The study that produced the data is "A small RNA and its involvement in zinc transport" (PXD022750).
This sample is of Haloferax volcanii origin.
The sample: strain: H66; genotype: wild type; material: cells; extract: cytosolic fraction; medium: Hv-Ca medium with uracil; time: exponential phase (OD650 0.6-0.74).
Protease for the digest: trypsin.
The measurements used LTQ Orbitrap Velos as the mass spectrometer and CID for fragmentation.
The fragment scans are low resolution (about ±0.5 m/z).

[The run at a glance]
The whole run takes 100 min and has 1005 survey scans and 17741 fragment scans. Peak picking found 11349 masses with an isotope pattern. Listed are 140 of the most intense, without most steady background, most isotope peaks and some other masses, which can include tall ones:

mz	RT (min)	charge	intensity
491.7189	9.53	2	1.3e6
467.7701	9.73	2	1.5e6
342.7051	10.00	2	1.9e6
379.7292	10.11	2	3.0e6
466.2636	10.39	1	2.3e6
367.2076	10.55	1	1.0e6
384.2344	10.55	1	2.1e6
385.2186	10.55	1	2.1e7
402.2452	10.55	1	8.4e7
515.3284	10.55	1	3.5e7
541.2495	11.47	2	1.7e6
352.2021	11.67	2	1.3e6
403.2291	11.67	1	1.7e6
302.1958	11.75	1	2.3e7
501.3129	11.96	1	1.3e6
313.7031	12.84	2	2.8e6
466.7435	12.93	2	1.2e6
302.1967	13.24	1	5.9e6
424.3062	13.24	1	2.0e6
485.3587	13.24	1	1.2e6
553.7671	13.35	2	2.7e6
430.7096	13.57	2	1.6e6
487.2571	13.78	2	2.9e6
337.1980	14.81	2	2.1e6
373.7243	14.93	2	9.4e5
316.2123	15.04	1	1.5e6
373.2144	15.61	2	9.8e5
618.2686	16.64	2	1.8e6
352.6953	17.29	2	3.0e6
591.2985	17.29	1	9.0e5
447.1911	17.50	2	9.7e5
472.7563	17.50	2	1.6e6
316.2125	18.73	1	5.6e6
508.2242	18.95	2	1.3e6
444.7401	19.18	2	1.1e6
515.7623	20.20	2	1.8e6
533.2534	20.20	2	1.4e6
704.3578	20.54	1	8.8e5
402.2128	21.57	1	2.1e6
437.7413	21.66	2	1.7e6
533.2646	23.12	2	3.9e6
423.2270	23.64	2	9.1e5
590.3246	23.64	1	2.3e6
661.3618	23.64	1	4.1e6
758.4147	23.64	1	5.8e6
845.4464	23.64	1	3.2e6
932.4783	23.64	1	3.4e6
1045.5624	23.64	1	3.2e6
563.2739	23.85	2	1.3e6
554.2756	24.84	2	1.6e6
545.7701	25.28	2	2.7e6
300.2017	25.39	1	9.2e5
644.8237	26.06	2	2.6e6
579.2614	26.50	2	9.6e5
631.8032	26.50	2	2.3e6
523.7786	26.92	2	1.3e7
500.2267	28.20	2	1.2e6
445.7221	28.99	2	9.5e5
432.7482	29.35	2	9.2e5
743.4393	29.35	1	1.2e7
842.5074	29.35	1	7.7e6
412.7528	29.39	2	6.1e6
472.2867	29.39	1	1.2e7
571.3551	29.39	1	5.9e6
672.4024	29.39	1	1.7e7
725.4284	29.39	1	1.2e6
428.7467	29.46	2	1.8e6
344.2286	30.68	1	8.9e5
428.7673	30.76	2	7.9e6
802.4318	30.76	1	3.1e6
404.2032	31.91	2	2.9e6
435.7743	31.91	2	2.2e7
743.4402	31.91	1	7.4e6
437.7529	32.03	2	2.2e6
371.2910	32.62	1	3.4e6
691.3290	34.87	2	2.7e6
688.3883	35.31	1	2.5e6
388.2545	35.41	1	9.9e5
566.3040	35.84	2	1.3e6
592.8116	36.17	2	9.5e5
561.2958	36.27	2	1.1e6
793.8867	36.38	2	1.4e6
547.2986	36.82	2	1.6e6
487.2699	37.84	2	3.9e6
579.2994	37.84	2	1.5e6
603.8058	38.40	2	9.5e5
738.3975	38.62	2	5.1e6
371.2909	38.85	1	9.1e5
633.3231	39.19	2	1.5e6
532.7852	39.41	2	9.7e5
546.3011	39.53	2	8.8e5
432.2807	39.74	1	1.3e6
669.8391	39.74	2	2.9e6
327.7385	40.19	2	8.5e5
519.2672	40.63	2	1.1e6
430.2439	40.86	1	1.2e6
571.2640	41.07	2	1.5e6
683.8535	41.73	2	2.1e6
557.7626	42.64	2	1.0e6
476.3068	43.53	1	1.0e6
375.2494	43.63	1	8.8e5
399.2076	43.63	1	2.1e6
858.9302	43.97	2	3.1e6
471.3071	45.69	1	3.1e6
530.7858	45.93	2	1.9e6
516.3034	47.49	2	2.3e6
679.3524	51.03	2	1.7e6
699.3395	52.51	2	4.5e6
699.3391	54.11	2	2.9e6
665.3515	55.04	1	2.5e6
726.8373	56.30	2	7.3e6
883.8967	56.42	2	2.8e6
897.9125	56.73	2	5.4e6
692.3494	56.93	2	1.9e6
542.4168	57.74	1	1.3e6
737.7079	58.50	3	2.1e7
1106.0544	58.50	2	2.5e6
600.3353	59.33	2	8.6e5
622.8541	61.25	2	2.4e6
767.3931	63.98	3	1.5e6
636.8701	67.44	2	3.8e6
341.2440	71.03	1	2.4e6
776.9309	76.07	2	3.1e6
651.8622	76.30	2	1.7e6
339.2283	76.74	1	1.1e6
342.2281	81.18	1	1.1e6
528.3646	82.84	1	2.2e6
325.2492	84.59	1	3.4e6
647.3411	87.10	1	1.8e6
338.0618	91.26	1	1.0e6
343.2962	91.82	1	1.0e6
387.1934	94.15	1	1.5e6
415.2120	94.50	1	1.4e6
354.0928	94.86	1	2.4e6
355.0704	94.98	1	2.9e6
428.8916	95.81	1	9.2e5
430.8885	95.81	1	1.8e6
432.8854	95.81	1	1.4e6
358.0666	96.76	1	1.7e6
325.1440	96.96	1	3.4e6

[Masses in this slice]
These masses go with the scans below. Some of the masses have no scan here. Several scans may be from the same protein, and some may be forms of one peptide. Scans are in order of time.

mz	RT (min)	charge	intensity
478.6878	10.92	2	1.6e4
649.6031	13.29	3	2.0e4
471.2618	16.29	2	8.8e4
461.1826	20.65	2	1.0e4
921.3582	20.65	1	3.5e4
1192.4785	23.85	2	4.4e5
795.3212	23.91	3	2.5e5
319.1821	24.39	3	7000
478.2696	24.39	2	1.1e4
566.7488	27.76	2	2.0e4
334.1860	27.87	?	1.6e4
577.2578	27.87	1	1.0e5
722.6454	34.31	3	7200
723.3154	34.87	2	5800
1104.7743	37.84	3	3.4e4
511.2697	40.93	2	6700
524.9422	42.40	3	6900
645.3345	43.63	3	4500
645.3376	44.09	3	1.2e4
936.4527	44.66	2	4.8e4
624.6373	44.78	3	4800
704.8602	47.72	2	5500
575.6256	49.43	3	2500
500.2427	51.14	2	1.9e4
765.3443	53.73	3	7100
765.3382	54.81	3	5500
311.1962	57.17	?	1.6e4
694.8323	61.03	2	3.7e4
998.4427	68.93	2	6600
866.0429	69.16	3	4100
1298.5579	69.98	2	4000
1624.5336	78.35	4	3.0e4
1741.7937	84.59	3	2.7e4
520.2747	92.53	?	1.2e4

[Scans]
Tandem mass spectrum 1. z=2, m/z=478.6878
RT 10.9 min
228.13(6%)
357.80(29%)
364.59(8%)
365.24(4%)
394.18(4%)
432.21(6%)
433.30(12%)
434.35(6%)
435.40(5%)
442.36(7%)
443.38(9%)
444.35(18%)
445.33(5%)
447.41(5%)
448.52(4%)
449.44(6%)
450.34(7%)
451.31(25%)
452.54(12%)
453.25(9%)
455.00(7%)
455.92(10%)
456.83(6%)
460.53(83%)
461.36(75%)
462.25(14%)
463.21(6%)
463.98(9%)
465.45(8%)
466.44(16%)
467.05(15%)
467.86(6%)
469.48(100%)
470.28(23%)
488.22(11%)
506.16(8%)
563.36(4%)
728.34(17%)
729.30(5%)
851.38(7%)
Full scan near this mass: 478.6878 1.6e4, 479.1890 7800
Peptide matches: {"GGGGGGYGSGGSS": "likely, 80%", "anything else": "long shot, 20%"}
From: Keratin, type II cytoskeletal 1 (KRT1, P04264, Homo sapiens) (or a close relative), a common contaminant, if the peptide is right
Peak labels:
394.18 y5
433.30 y6-H2O
451.31 y6
469.48 p-H2O^2
488.22 b7-H2O
506.16 b7
563.36 b8
728.34 y9
729.30 y9 isotope
851.38 b12

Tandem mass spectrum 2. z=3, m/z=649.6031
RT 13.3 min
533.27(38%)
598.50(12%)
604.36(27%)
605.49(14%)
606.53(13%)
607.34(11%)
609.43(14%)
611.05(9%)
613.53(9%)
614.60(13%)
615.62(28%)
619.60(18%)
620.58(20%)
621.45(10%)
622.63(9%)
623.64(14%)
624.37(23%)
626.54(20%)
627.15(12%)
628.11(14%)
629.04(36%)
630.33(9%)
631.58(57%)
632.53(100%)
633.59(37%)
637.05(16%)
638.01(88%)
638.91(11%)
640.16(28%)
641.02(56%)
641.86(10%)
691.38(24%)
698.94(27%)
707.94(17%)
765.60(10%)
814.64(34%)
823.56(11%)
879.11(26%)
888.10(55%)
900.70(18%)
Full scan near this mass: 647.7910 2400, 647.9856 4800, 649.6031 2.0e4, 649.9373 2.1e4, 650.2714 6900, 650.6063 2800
Peptide matches: {"TAEDGGHATETGESAGRGDE": "very likely, 90%"}
From: Probable urocanate hydratase (hutU, A0A8T5CG16)
Peak labels:
533.27 y5
604.36 y6
605.49 y6 isotope
629.04 b13^2
691.38 y7
707.94 b15^2
814.64 b17^2
823.56 y17^2
888.10 y18^2
900.70 b19^2

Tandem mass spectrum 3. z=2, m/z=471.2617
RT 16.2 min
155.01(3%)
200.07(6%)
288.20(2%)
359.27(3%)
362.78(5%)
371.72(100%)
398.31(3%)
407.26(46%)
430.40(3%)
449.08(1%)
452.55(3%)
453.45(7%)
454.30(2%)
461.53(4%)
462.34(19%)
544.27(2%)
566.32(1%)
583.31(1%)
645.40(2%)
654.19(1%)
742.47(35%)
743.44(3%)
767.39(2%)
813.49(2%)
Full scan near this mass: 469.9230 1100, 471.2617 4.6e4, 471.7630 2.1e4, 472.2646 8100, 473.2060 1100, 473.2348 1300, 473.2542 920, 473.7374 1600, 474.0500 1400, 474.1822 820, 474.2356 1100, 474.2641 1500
Peptide matches: {"GAAPTNAALR": "near certain, 99%"}
From: Lipoprotein (JK351_09255, A0A8T5C3N9)
Peak labels:
200.07 b3
288.20 y2
359.27 y3
362.78 y7-H2O^2
371.72 y7^2
398.31 b5
407.26 y8^2
430.40 y4
462.34 p-H2O^2
566.32 b7-NH3
583.31 b7
742.47 y7
743.44 y7 isotope
767.39 b9
813.49 y8

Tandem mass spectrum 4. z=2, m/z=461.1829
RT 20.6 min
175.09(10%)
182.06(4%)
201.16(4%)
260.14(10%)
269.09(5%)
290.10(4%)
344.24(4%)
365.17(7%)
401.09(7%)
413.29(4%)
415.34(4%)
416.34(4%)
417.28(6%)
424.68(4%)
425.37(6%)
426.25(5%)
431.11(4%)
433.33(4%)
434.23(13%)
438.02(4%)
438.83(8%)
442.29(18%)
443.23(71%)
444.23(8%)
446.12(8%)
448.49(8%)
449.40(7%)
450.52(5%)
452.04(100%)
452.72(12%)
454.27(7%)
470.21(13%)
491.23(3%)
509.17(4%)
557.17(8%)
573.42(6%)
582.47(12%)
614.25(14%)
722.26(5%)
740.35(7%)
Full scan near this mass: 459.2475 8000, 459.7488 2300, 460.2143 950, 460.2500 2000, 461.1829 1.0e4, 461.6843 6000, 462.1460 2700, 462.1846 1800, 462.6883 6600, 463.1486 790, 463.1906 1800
Peptide matches: {"GSYGSGGSSY": "near certain, 99%"}
From: Keratin, type II cytoskeletal 1 (KRT1, P04264, Homo sapiens) (or a close relative), a common contaminant
Peak labels:
182.06 y1
269.09 y2
290.10 b3-H2O
365.17 b4
413.29 y4
434.23 b5-H2O
452.04 p-H2O^2
470.21 y5
491.23 b6-H2O
509.17 b6
557.17 y6
614.25 y7
722.26 b9-H2O
740.35 b9

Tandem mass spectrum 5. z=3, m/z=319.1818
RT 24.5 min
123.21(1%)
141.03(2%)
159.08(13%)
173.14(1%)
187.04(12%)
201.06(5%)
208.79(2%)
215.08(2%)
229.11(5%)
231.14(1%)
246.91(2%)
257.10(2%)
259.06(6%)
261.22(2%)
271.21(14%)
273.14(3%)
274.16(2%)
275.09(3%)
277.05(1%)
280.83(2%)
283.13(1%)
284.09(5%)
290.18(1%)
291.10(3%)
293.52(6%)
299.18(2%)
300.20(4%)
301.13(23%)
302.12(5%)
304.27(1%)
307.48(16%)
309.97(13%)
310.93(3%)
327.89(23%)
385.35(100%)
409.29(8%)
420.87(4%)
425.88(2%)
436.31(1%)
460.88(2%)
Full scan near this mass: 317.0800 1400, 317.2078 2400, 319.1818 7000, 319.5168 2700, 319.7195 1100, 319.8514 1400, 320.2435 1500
Peptide matches: {"DADIPIRR": "near certain, 99%"}
From: Lipoprotein (JK351_09255, A0A8T5C3N9)
Peak labels:
159.08 a2
187.04 b2
271.21 y4^2
284.09 b3-H2O
327.89 y5^2
385.35 y6^2
420.87 y7^2

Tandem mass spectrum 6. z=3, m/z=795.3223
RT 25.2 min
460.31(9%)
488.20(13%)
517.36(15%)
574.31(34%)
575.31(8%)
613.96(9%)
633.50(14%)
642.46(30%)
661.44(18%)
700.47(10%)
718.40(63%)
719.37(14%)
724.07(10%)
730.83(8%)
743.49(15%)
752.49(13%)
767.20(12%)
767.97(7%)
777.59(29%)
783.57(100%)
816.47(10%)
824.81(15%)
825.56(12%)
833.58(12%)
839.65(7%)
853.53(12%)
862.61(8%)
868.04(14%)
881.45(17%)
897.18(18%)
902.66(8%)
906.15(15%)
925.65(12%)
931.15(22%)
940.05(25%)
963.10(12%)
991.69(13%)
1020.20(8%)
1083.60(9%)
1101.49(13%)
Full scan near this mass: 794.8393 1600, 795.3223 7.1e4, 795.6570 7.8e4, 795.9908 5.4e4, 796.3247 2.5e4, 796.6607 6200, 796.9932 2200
Peptide matches: {"GGGGGGYGSGGSSYGSGGGSYGSGGGGGGGR": "very likely, 90%"}
From: Keratin, type II cytoskeletal 1 (KRT1, P04264, Homo sapiens) (or a close relative), a common contaminant
Peak labels:
460.31 y6
488.20 b7-H2O
517.36 y7
574.31 y8
575.31 y8 isotope
613.96 y16^2
633.50 y17-H2O^2
642.46 y17^2
661.44 y9
718.40 y10
719.37 y10 isotope
724.07 y18^2
743.49 b20-H2O^2
752.49 b20^2
839.65 y21^2
853.53 b22-H2O^2
862.61 b22^2
868.04 y22^2
881.45 y11
902.66 y23-H2O^2
906.15 b23^2
925.65 b24-H2O^2
940.05 y24^2
963.10 b25^2
991.69 b26^2
1020.20 b27^2
1101.49 b14

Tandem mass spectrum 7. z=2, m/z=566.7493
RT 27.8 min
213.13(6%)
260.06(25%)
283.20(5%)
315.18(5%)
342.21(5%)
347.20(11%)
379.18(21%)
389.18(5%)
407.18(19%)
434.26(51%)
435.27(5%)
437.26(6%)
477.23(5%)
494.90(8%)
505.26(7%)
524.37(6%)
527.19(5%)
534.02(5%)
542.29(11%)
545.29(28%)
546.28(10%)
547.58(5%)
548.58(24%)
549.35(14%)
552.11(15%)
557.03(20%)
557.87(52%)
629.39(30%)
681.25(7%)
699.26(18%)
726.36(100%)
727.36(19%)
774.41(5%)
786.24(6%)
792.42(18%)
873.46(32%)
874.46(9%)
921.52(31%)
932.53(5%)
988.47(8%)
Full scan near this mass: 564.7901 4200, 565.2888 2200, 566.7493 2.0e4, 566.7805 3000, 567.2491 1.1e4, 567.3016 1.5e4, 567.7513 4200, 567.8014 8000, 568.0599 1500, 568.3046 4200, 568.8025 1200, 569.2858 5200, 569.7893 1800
Peptide matches: {"SGDFYESTAR": "near certain, 99%"}
From: Protein-export membrane protein SecF (secF, D4GTK4)
Peak labels:
260.06 b3
347.20 y3
379.18 a4
389.18 b4-H2O
407.18 b4
434.26 y4
435.27 y4 isotope
437.26 y7^2
494.90 y8^2
542.29 a5
545.29 y5-H2O
557.87 p-H2O^2
681.25 b6-H2O
699.26 b6
726.36 y6
727.36 y6 isotope
786.24 b7
873.46 y7
874.46 y7 isotope
988.47 y8

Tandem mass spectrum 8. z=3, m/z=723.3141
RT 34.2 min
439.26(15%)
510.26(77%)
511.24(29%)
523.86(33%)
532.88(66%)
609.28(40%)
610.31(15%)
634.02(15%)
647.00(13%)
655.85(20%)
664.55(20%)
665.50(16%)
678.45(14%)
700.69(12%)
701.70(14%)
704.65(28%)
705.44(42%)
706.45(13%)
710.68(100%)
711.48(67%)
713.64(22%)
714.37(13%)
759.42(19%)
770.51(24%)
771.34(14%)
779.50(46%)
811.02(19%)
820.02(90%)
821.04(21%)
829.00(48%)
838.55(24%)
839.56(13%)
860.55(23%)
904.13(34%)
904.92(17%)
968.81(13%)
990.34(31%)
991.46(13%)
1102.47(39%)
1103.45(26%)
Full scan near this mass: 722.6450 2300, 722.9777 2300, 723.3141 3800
Peptide matches: {"DDESGTTHGSDPEQTVATYR selected as M+2": "near certain, 99%"}
From: Lipoprotein (JK351_09255, A0A8T5C3N9)
Peak labels:
439.26 y3
510.26 y4
511.24 y4 isotope
532.88 y9^2
609.28 y5
610.31 y5 isotope
634.02 y11^2
655.85 b13-H2O^2
710.68 y6
770.51 b15-H2O^2
779.50 b15^2
820.02 b16-H2O^2
829.00 b16^2
838.55 y7
839.56 y7 isotope
860.55 y16^2
904.13 y17^2
968.81 y18^2
1102.47 b11
1103.45 b11 isotope

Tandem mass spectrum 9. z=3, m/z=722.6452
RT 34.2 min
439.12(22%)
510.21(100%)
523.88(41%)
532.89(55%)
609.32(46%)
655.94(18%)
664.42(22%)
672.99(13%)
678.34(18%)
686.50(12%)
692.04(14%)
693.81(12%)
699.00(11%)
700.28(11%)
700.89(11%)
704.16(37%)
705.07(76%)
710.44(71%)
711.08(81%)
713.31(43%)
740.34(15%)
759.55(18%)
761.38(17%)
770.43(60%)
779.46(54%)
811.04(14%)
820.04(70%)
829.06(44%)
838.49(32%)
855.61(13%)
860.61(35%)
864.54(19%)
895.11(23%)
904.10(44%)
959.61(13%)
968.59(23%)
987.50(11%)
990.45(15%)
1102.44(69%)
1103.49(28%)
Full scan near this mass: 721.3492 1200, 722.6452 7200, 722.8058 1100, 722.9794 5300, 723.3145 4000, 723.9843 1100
Peptide matches: {"DDESGTTHGSDPEQTVATYR": "near certain, 99%"}
From: Lipoprotein (JK351_09255, A0A8T5C3N9)
Peak labels:
439.12 y3
510.21 y4
532.89 y9^2
609.32 y5
655.94 b13-H2O^2
710.44 y6
770.43 b15-H2O^2
779.46 b15^2
820.04 b16-H2O^2
829.06 b16^2
838.49 y7
855.61 b17-H2O^2
860.61 y16^2
864.54 b17^2
895.11 y17-H2O^2
904.10 y17^2
959.61 y18-H2O^2
968.59 y18^2
987.50 b19-H2O^2 or b10
1102.44 b11
1103.49 b11 isotope

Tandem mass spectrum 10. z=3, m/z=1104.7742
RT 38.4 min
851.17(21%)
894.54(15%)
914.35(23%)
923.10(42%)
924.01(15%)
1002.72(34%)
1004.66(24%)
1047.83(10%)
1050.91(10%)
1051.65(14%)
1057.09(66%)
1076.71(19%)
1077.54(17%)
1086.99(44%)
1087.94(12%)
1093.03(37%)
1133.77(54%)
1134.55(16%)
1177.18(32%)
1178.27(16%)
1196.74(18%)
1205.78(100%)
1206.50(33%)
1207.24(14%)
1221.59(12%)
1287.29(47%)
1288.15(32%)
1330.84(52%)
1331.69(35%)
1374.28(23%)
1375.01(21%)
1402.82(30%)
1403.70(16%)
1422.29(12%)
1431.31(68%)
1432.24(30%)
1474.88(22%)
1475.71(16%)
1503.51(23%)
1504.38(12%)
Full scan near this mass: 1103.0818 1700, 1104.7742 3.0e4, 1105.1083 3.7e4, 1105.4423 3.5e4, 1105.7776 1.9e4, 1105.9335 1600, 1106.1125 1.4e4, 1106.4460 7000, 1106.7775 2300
Peptide matches: {"GSYGSGGSSYGSGGGSYGSGGGGGGHGSYGSGSSSGGYR": "very likely, 90%"}
From: Keratin, type II cytoskeletal 1 (KRT1, P04264, Homo sapiens) (or a close relative), a common contaminant
Peak labels:
851.17 y20^2
894.54 y21^2
914.35 y10
923.10 y22^2
1002.72 y36^3
1004.66 y23^2
1047.83 y24^2
1057.09 y37^3
1076.71 y25^2
1133.77 y27^2
1177.18 y28^2
1205.78 y29^2
1221.59 y13
1287.29 y30^2
1330.84 y31^2
1374.28 y32^2
1402.82 y33^2
1422.29 b35-H2O^2 or y34-H2O^2
1431.31 y34^2 or b35^2
1474.88 y35^2
1503.51 y36^2

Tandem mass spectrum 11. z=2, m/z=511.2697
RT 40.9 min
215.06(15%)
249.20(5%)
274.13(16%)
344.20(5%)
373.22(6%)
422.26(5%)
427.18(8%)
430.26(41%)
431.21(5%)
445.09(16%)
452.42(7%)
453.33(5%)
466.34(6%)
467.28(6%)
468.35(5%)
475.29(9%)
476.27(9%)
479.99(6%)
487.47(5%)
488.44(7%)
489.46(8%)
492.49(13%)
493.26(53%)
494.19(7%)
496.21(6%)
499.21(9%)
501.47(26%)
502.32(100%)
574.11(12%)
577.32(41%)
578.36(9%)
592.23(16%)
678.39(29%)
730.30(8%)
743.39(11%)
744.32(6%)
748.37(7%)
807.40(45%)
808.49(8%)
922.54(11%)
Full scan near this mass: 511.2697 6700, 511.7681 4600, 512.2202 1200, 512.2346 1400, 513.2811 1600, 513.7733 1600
Peptide matches: {"VDETFGVVR": "near certain, 99%"}
From: Amino acid-binding protein (JK351_07780, A0A8T5CZK5)
Peak labels:
215.06 b2
274.13 y2
344.20 b3
373.22 y3
427.18 b4-H2O
430.26 y4
431.21 y4 isotope
445.09 b4
502.32 p-H2O^2
577.32 y5
578.36 y5 isotope
592.23 b5
678.39 y6
730.30 b7-H2O
748.37 b7
807.40 y7
808.49 y7 isotope
922.54 y8

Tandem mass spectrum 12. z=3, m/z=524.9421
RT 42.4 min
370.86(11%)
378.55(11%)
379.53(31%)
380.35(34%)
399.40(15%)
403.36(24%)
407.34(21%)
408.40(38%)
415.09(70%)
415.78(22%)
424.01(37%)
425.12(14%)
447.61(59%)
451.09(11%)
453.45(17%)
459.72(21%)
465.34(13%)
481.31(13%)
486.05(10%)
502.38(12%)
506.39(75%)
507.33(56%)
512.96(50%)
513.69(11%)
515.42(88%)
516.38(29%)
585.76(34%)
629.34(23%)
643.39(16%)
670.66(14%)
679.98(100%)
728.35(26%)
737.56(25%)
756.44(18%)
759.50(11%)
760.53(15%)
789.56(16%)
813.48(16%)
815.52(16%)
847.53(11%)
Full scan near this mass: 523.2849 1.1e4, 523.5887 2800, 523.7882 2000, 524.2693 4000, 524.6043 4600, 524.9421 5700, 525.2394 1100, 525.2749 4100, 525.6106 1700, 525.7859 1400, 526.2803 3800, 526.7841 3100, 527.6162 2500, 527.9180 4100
Peptide matches: {"VDTSLQNVQYHLR": "near certain, 99%"}
From: Winged helix-turn-helix transcriptional regulator (JK351_09275, A0A8T5CM17)
Peak labels:
379.53 b7^2
403.36 b4
407.34 y3-H2O
408.40 y6^2
465.34 y7^2
585.76 y9^2
629.34 y10^2
643.39 b11^2
679.98 y11^2
737.56 y12^2
815.52 y6

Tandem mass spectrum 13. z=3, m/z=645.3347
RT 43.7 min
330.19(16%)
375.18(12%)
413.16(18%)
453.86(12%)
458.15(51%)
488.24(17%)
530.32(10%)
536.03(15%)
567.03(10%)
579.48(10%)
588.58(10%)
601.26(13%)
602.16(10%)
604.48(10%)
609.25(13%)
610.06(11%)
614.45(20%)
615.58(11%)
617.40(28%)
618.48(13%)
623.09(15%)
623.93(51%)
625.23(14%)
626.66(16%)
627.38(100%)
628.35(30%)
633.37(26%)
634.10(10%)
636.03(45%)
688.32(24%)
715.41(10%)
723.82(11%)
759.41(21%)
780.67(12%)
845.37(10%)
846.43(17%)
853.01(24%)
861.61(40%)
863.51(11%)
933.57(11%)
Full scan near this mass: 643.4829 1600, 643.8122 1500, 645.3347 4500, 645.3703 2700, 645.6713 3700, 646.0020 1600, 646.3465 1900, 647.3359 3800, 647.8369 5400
Peptide matches: {"VLAALHEEPTNAAELAER": "very likely, 90%"}
From: Winged helix-turn-helix transcriptional regulator (JK351_09275, A0A8T5CM17)
Peak labels:
375.18 y3
488.24 y4
579.48 b11-H2O^2
588.58 b11^2
601.26 y11^2
617.40 y5
618.48 y5 isotope
623.93 b12^2
688.32 y6
723.82 b14^2
759.41 y7
780.67 b15^2
861.61 y16^2
863.51 b8

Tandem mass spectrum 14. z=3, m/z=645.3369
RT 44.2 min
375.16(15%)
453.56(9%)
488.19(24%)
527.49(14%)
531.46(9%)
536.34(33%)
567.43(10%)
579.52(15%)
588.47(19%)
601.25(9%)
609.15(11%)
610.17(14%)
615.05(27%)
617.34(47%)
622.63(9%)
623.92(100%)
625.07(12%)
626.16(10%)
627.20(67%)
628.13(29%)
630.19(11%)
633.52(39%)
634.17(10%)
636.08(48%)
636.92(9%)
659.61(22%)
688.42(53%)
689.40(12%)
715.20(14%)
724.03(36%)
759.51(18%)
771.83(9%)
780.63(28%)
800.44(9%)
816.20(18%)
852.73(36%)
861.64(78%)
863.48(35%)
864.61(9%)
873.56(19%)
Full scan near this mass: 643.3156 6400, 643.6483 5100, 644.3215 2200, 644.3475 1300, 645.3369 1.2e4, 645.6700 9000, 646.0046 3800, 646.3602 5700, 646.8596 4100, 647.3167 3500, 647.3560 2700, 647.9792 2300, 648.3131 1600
The same precursor as scan 13 and at about the same time. Recurring here: scan 13's b14^2, b15^2, y3, y5, y6, y7, y11^2 and y16^2.
Peptide matches: {"VLAALHEEPTNAAELAER": "near certain, 99%"}
From: Winged helix-turn-helix transcriptional regulator (JK351_09275, A0A8T5CM17)
Peak labels:
375.16 y3
488.19 y4 or y9^2
527.49 y14^3 or y10-H2O^2
531.46 b10^2
536.34 y10^2
579.52 b11-H2O^2
588.47 b11^2
601.25 y11^2
615.05 b12-H2O^2
617.34 y5
623.92 b12^2
659.61 b13^2
688.42 y6
689.40 y6 isotope
724.03 b14^2
759.51 y7
780.63 b15^2
816.20 b16^2
861.64 y16^2
863.48 b8
864.61 b8 isotope
873.56 y8

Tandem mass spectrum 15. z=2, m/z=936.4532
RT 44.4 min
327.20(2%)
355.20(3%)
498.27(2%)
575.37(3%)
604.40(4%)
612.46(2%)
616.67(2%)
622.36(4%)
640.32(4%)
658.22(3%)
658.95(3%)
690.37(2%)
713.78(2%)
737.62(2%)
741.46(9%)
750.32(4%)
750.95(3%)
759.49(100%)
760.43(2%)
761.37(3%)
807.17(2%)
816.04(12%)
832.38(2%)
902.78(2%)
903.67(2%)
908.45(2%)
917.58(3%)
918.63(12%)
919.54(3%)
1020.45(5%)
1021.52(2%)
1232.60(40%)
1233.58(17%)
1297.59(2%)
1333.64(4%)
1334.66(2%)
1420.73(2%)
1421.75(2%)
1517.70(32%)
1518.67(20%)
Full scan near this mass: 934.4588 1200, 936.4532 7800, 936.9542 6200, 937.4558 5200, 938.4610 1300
Peptide matches: {"AGLLPSTPDTSAADESSPR": "near certain, 99%"}
From: Winged helix-turn-helix transcriptional regulator (JK351_09275, A0A8T5CM17)
Peak labels:
327.20 a4
355.20 b4
575.37 y5
622.36 b7-H2O
640.32 b7
658.22 y13-H2O^2
690.37 y6
750.32 y15-H2O^2
759.49 y15^2
761.37 y7
816.04 y16^2
832.38 y8
1020.45 y10
1021.52 y10 isotope
1232.60 y12
1233.58 y12 isotope
1297.59 b14
1333.64 y13
1334.66 y13 isotope
1517.70 y15
1518.67 y15 isotope

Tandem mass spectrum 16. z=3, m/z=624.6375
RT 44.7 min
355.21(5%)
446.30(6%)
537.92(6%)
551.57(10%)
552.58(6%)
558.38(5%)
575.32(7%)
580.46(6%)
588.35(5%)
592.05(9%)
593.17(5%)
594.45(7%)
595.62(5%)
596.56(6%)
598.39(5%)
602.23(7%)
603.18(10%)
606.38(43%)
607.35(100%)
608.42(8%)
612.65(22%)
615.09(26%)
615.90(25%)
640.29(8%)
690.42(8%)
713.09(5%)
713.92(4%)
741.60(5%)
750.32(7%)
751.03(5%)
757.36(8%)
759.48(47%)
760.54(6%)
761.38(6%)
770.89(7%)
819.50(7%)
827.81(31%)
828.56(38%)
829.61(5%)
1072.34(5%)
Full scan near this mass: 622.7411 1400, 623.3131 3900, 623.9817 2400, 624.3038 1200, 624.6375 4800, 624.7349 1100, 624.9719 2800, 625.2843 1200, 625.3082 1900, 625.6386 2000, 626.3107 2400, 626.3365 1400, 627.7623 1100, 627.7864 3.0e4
The same neutral mass as scan 15, in a different charge state and at about the same time. Shared peaks include that scan's b4, y5, y6, y7 and y15^2.
Peptide matches: {"AGLLPSTPDTSAADESSPR": "very likely, 90%"}
From: Winged helix-turn-helix transcriptional regulator (JK351_09275, A0A8T5CM17)
Peak labels:
355.21 b4
446.30 y4
575.32 y5
592.05 b13^2
690.42 y6
757.36 b16^2
759.48 y15^2
761.38 y7

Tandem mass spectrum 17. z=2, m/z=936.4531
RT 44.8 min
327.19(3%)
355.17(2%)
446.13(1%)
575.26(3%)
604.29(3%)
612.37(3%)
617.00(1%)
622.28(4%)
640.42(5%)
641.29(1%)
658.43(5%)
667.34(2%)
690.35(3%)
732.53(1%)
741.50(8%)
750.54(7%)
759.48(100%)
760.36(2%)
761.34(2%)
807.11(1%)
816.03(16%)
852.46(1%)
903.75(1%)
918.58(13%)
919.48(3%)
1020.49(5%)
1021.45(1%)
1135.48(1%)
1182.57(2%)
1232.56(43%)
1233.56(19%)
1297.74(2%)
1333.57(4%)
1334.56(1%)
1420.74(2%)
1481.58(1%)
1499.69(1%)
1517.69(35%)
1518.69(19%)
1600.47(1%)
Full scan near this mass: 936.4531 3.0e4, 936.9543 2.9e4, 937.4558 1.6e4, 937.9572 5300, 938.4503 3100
The same precursor as scan 15 and at about the same time. Shared peaks include scan 15's y5, y6, y10, y12, y13, y15, y15^2 and y16^2.
Peptide matches: {"AGLLPSTPDTSAADESSPR": "near certain, 99%"}
From: Winged helix-turn-helix transcriptional regulator (JK351_09275, A0A8T5CM17)
Peak labels:
327.19 a4
575.26 y5
612.37 a7
622.28 b7-H2O
640.42 b7
641.29 b7 isotope
658.43 y13-H2O^2
690.35 y6
750.54 y15-H2O^2
759.48 y15^2
816.03 y16^2
852.46 b9
1020.49 y10
1021.45 y10 isotope
1232.56 y12
1233.56 y12 isotope
1297.74 b14
1333.57 y13
1334.56 y13 isotope
1420.74 y14
1499.69 y15-H2O
1517.69 y15
1518.69 y15 isotope

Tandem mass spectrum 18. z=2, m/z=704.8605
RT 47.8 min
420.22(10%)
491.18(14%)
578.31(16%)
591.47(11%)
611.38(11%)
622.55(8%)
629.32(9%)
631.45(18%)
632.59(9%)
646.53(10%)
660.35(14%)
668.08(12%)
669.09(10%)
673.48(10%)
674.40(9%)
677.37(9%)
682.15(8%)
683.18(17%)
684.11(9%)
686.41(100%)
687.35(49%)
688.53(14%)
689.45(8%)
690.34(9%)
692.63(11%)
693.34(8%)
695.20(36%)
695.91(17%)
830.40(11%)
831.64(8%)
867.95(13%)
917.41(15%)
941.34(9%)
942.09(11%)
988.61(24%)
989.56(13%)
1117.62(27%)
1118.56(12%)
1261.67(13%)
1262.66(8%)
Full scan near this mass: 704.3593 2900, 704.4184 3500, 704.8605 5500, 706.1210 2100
Peptide matches: {"ELHVVEPLAEGSQ selected as M+1": "very likely, 85%", "anything else": "long shot, 15%"}
From: Amino acid-binding protein (JK351_07780, A0A8T5CZK5)
Peak labels:
420.22 y4
491.18 y5
578.31 b5
622.55 b12-H2O^2
695.20 p-H2O^2
830.40 y8
917.41 b8
988.61 b9
989.56 b9 isotope
1117.62 b10
1118.56 b10 isotope
1261.67 b12
1262.66 b12 isotope

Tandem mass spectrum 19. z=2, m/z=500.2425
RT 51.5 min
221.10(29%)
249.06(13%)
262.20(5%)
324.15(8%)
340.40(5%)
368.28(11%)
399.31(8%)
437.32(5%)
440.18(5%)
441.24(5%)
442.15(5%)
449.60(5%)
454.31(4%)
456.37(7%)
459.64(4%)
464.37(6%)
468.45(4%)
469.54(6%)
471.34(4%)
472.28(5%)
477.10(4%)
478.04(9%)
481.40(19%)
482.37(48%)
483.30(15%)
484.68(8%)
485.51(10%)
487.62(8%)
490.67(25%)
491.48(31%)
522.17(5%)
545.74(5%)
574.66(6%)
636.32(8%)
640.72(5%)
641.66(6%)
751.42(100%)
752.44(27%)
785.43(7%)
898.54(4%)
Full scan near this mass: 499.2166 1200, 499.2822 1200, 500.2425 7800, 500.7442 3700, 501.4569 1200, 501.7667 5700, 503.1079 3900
Peptide matches: {"TFDNFLDK": "near certain, 99%"}
From: 2-ketoglutarate ferredoxin oxidoreductase subunit beta (G3A49_09720, A0A6C0UZH6)
Peak labels:
221.10 a2
249.06 b2
262.20 y2
478.04 b4
491.48 p-H2O^2
522.17 y4
636.32 y5
751.42 y6
752.44 y6 isotope
898.54 y7

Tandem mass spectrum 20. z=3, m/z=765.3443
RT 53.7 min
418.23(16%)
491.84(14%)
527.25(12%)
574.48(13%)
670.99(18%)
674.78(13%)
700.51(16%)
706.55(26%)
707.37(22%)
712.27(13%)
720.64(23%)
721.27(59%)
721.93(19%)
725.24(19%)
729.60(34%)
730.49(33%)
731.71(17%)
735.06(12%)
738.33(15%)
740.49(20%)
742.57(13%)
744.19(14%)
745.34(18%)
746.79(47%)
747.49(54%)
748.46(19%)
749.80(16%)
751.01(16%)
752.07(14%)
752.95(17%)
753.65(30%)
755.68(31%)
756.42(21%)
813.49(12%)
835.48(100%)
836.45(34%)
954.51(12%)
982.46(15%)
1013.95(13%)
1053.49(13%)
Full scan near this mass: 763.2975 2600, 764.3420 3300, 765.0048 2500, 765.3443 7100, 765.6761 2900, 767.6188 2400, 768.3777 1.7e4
Peptide matches: {"LHPADEQYVNGSFPDDADFR selected as M+1": "likely, 80%", "LHPADEQYVN[Deamidated]GSFPDDADFR": "long shot, 10%"}
Deamidation and a 13C precursor both add about 1 Da.
From: Lipoprotein (JK351_09255, A0A8T5C3N9)
Peak labels under the best match:
418.23 y7^2
491.84 y8^2
527.25 b9^2
729.60 b13^2
738.33 y6
835.48 y7
836.45 y7 isotope
954.51 b8
982.46 y8
1053.49 b9

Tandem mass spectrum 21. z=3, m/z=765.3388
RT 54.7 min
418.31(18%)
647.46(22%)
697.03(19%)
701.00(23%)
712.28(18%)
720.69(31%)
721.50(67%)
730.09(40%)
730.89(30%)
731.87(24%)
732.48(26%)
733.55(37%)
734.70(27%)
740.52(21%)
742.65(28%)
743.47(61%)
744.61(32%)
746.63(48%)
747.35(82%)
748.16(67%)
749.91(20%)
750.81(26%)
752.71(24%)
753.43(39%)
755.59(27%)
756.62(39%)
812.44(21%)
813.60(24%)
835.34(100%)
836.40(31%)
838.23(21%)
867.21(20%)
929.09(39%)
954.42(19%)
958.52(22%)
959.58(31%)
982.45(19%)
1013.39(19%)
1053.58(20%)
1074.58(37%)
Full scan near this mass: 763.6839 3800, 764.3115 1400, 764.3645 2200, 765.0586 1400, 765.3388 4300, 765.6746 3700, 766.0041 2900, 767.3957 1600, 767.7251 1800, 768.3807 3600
Peptide matches: {"LHPADEQYVN[Deamidated]GSFPDDADFR": "very likely, 85%", "anything else": "long shot, 15%"}
From: Lipoprotein (JK351_09255, A0A8T5C3N9)
Peak labels:
418.31 y7^2
730.09 b13^2
752.71 y13^2
835.34 y7
954.42 b8
982.45 y8
1053.58 b9

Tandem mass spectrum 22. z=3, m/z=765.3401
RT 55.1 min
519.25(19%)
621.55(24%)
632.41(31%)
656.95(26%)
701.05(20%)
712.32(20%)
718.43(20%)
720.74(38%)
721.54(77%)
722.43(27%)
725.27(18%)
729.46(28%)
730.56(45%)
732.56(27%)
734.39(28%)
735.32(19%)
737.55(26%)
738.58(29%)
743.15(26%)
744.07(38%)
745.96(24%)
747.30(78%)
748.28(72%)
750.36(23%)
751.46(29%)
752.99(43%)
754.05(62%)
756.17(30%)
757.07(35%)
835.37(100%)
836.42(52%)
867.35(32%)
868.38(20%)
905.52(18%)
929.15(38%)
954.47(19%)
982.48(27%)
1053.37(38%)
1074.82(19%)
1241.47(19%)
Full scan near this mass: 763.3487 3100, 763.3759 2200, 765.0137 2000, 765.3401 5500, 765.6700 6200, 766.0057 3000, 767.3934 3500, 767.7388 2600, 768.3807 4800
The same precursor as scan 21 and at about the same time. Recurring here: scan 21's b8, b9, b13^2, y7 and y8.
Peptide matches: {"LHPADEQYVN[Deamidated]GSFPDDADFR": "very likely, 85%", "anything else": "long shot, 15%"}
From: Lipoprotein (JK351_09255, A0A8T5C3N9)
Peak labels:
621.55 y11^2
656.95 b12^2
730.56 b13^2
738.58 y6
835.37 y7
954.47 b8
982.48 y8
1053.37 b9
1241.47 y11

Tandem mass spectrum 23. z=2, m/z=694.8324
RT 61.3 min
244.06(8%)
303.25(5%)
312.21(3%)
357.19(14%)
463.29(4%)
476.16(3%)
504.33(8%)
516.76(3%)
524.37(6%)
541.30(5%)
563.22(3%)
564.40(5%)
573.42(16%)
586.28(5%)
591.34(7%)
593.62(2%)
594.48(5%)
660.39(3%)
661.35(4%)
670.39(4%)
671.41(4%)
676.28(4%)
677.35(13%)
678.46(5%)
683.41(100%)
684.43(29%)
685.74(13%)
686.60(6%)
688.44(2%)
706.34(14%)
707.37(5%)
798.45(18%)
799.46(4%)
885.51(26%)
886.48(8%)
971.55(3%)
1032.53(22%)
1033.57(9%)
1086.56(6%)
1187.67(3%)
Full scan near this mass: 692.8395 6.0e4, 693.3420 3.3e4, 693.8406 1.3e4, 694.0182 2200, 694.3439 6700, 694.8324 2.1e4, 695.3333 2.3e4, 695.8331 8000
Peptide matches: {"GWLFSDPPADQR": "near certain, 99%"}
From: Lipoprotein (JK351_09255, A0A8T5C3N9)
Peak labels:
244.06 b2
303.25 y2
357.19 b3
504.33 b4
516.76 y9^2
564.40 y10-H2O^2
573.42 b5-H2O or y10^2
586.28 y5
591.34 b5
683.41 y6
684.43 y6 isotope
685.74 p-H2O^2
688.44 b6-H2O
706.34 b6
707.37 b6 isotope
798.45 y7
799.46 y7 isotope
885.51 y8
886.48 y8 isotope
971.55 b9
1032.53 y9
1033.57 y9 isotope
1086.56 b10

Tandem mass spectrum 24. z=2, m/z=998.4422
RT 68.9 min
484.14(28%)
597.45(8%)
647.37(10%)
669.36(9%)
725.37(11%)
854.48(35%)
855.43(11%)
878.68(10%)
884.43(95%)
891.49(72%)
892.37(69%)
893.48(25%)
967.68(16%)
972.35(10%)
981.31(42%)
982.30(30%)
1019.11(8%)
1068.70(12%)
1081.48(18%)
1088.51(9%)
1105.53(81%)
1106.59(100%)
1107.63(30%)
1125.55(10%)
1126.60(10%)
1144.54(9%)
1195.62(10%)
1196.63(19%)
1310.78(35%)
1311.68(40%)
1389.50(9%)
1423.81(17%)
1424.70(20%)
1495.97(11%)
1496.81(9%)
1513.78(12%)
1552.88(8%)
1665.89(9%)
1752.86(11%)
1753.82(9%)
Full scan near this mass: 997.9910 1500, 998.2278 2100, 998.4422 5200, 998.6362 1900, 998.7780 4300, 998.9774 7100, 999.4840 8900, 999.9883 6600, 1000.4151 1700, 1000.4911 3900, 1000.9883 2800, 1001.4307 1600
Peptide matches: {"DPDGHEIEVIPADFESPE": "toss-up, 60%", "anything else": "toss-up, 40%"}
From: VOC family protein (JK351_14330, A0A8T5CTK3), if the peptide is right
Peak labels:
891.49 y8
1105.53 b10

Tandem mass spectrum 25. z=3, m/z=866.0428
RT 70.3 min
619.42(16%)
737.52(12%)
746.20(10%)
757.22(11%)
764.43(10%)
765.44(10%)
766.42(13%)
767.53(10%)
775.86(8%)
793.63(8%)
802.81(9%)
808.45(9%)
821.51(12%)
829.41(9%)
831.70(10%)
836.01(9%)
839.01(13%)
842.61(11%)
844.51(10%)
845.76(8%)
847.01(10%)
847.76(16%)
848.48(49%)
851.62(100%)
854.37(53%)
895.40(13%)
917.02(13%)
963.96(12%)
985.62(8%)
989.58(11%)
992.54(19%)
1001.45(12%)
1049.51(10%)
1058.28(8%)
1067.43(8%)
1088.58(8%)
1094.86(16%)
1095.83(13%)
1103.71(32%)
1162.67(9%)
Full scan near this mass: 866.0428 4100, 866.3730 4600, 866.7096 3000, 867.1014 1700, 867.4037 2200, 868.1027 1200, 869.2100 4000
Peptide matches: {"QYVPYIDINDSDDYEFDNTNR": "very likely, 90%"}
From: 2-ketoglutarate ferredoxin oxidoreductase subunit beta (G3A49_09720, A0A6C0UZH6)
Peak labels:
619.42 y5
764.43 b6
766.42 y6
802.81 y13^2
851.62 b14^2
895.40 y7
917.02 y15^2
989.58 b16^2
992.54 b8
1088.58 b9-H2O
1103.71 y18^2

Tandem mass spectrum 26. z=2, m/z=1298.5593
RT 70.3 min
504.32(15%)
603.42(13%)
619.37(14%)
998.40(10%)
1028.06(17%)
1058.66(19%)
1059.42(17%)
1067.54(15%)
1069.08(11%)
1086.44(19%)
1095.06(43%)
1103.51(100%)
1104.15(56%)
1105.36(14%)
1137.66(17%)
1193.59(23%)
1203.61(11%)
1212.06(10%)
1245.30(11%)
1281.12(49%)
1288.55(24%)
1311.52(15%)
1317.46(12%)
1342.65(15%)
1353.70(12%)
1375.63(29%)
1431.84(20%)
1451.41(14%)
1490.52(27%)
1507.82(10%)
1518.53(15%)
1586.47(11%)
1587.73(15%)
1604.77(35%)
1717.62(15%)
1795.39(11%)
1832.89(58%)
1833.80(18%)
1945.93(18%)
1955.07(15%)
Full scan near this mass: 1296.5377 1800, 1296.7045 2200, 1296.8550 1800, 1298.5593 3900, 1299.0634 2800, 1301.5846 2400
Peptide matches: {"QYVPYIDINDSDDYEFDNTNR": "near certain, 99%"}
From: 2-ketoglutarate ferredoxin oxidoreductase subunit beta (G3A49_09720, A0A6C0UZH6)
Peak labels:
504.32 y4
619.37 y5
1058.66 y8
1103.51 y18^2
1193.59 a10
1203.61 b10-H2O
1288.55 y10
1375.63 y11
1490.52 y12
1587.73 y13-NH3
1604.77 y13
1717.62 y14
1832.89 y15
1833.80 y15 isotope
1945.93 y16

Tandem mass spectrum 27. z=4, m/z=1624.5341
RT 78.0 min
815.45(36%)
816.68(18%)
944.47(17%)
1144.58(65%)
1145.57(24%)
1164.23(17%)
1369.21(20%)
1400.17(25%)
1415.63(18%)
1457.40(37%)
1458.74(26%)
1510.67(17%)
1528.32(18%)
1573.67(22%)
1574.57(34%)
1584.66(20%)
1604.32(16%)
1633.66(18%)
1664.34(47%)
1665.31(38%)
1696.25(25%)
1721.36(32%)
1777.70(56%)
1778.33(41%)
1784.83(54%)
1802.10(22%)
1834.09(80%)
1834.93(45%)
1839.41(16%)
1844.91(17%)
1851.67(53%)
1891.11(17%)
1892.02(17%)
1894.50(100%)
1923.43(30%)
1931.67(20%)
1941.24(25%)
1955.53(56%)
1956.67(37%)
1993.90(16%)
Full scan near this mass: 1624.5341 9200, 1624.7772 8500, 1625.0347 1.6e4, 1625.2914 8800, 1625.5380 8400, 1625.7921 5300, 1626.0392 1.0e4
Peptide matches: no reliable match

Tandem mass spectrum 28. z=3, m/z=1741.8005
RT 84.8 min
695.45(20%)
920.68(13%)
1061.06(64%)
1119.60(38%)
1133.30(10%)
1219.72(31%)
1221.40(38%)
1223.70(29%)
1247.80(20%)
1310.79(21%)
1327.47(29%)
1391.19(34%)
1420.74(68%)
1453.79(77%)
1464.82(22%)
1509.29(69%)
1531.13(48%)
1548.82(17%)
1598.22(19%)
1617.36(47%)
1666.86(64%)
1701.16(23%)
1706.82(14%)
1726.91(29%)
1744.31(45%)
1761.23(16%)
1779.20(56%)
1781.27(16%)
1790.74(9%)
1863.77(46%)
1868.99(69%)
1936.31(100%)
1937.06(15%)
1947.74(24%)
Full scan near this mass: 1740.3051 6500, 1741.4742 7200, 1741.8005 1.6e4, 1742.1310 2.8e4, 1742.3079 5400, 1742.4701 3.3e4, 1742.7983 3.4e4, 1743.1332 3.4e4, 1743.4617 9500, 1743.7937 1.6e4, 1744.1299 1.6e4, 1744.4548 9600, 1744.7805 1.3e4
Peptide matches: no peptide assigned

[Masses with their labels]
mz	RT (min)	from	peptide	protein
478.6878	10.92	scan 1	GGGGGGYGSGGSS (uncertain)	KRT1 of Homo sapiens (or a close relative), a contaminant, if the peptide is right
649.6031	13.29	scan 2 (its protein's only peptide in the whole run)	TAEDGGHATETGESAGRGDE	hutU (rests on one peptide)
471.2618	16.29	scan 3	GAAPTNAALR	Lipoprotein (A0A8T5C3N9)
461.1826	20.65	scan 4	GSYGSGGSSY	KRT1 of Homo sapiens (or a close relative), a contaminant
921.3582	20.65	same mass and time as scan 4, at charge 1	GSYGSGGSSY	KRT1 of Homo sapiens (or a close relative), a contaminant
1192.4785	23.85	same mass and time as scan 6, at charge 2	GGGGGGYGSGGSSYGSGGGSYGSGGGGGGGR	KRT1 of Homo sapiens (or a close relative), a contaminant
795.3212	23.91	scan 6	GGGGGGYGSGGSSYGSGGGSYGSGGGGGGGR	KRT1 of Homo sapiens (or a close relative), a contaminant
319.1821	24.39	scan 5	DADIPIRR	Lipoprotein (A0A8T5C3N9)
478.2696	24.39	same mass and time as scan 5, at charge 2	DADIPIRR	Lipoprotein (A0A8T5C3N9)
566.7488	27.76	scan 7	SGDFYESTAR	secF
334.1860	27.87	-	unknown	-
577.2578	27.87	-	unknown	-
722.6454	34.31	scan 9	DDESGTTHGSDPEQTVATYR	Lipoprotein (A0A8T5C3N9)
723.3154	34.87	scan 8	DDESGTTHGSDPEQTVATYR selected as M+2	Lipoprotein (A0A8T5C3N9)
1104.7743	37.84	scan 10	GSYGSGGSSYGSGGGSYGSGGGGGGHGSYGSGSSSGGYR	KRT1 of Homo sapiens (or a close relative), a contaminant
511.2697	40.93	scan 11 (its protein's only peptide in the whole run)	VDETFGVVR	Amino acid-binding protein (A0A8T5CZK5) (rests on one peptide)
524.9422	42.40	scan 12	VDTSLQNVQYHLR	Winged helix-turn-helix transcriptional regulator (A0A8T5CM17)
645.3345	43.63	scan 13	VLAALHEEPTNAAELAER	Winged helix-turn-helix transcriptional regulator (A0A8T5CM17)
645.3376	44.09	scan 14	VLAALHEEPTNAAELAER	Winged helix-turn-helix transcriptional regulator (A0A8T5CM17)
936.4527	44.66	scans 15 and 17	AGLLPSTPDTSAADESSPR	Winged helix-turn-helix transcriptional regulator (A0A8T5CM17)
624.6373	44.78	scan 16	AGLLPSTPDTSAADESSPR	Winged helix-turn-helix transcriptional regulator (A0A8T5CM17)
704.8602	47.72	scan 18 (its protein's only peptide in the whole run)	ELHVVEPLAEGSQ selected as M+1	Amino acid-binding protein (A0A8T5CZK5) (rests on one peptide)
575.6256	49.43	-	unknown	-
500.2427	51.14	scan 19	TFDNFLDK	2-ketoglutarate ferredoxin oxidoreductase subunit beta (A0A6C0UZH6)
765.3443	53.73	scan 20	LHPADEQYVNGSFPDDADFR selected as M+1 (uncertain)	Lipoprotein (A0A8T5C3N9)
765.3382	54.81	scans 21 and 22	LHPADEQYVN[Deamidated]GSFPDDADFR	Lipoprotein (A0A8T5C3N9)
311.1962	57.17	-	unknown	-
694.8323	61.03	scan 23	GWLFSDPPADQR	Lipoprotein (A0A8T5C3N9)
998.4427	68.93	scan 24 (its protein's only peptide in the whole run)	DPDGHEIEVIPADFESPE (uncertain)	VOC family protein (A0A8T5CTK3), if the peptide is right (rests on one peptide)
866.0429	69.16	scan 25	QYVPYIDINDSDDYEFDNTNR	2-ketoglutarate ferredoxin oxidoreductase subunit beta (A0A6C0UZH6)
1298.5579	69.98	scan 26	QYVPYIDINDSDDYEFDNTNR	2-ketoglutarate ferredoxin oxidoreductase subunit beta (A0A6C0UZH6)
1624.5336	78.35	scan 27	unknown	-
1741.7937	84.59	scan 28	unknown	-
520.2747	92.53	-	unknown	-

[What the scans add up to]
- Scans 3, 5, 8, 9, 20, 21, 22 and 23: 5 peptides of Lipoprotein (JK351_09255, A0A8T5C3N9). These scans cover residues 42-73, 126-133, 162-171 and 176-195 of its 202 residues.
- Scans 4, 6 and 10: 3 peptides of Keratin, type II cytoskeletal 1 (KRT1, P04264, Homo sapiens), a common contaminant. These scans cover residues 519-588 of its 644 residues. Scan 1 may belong here too.
- Scans 11 and 18: 2 peptides of Amino acid-binding protein (JK351_07780, A0A8T5CZK5). These scans cover residues 162-170 and 177-189 of its 189 residues.
- Scans 12, 13, 14, 15, 16 and 17: 3 peptides of Winged helix-turn-helix transcriptional regulator (JK351_09275, A0A8T5CM17). These scans cover residues 2-20 and 44-74 of its 206 residues.
- Scans 19, 25 and 26: 2 peptides of 2-ketoglutarate ferredoxin oxidoreductase subunit beta (G3A49_09720, A0A6C0UZH6). These scans cover residues 221-241 and 303-310 of its 312 residues.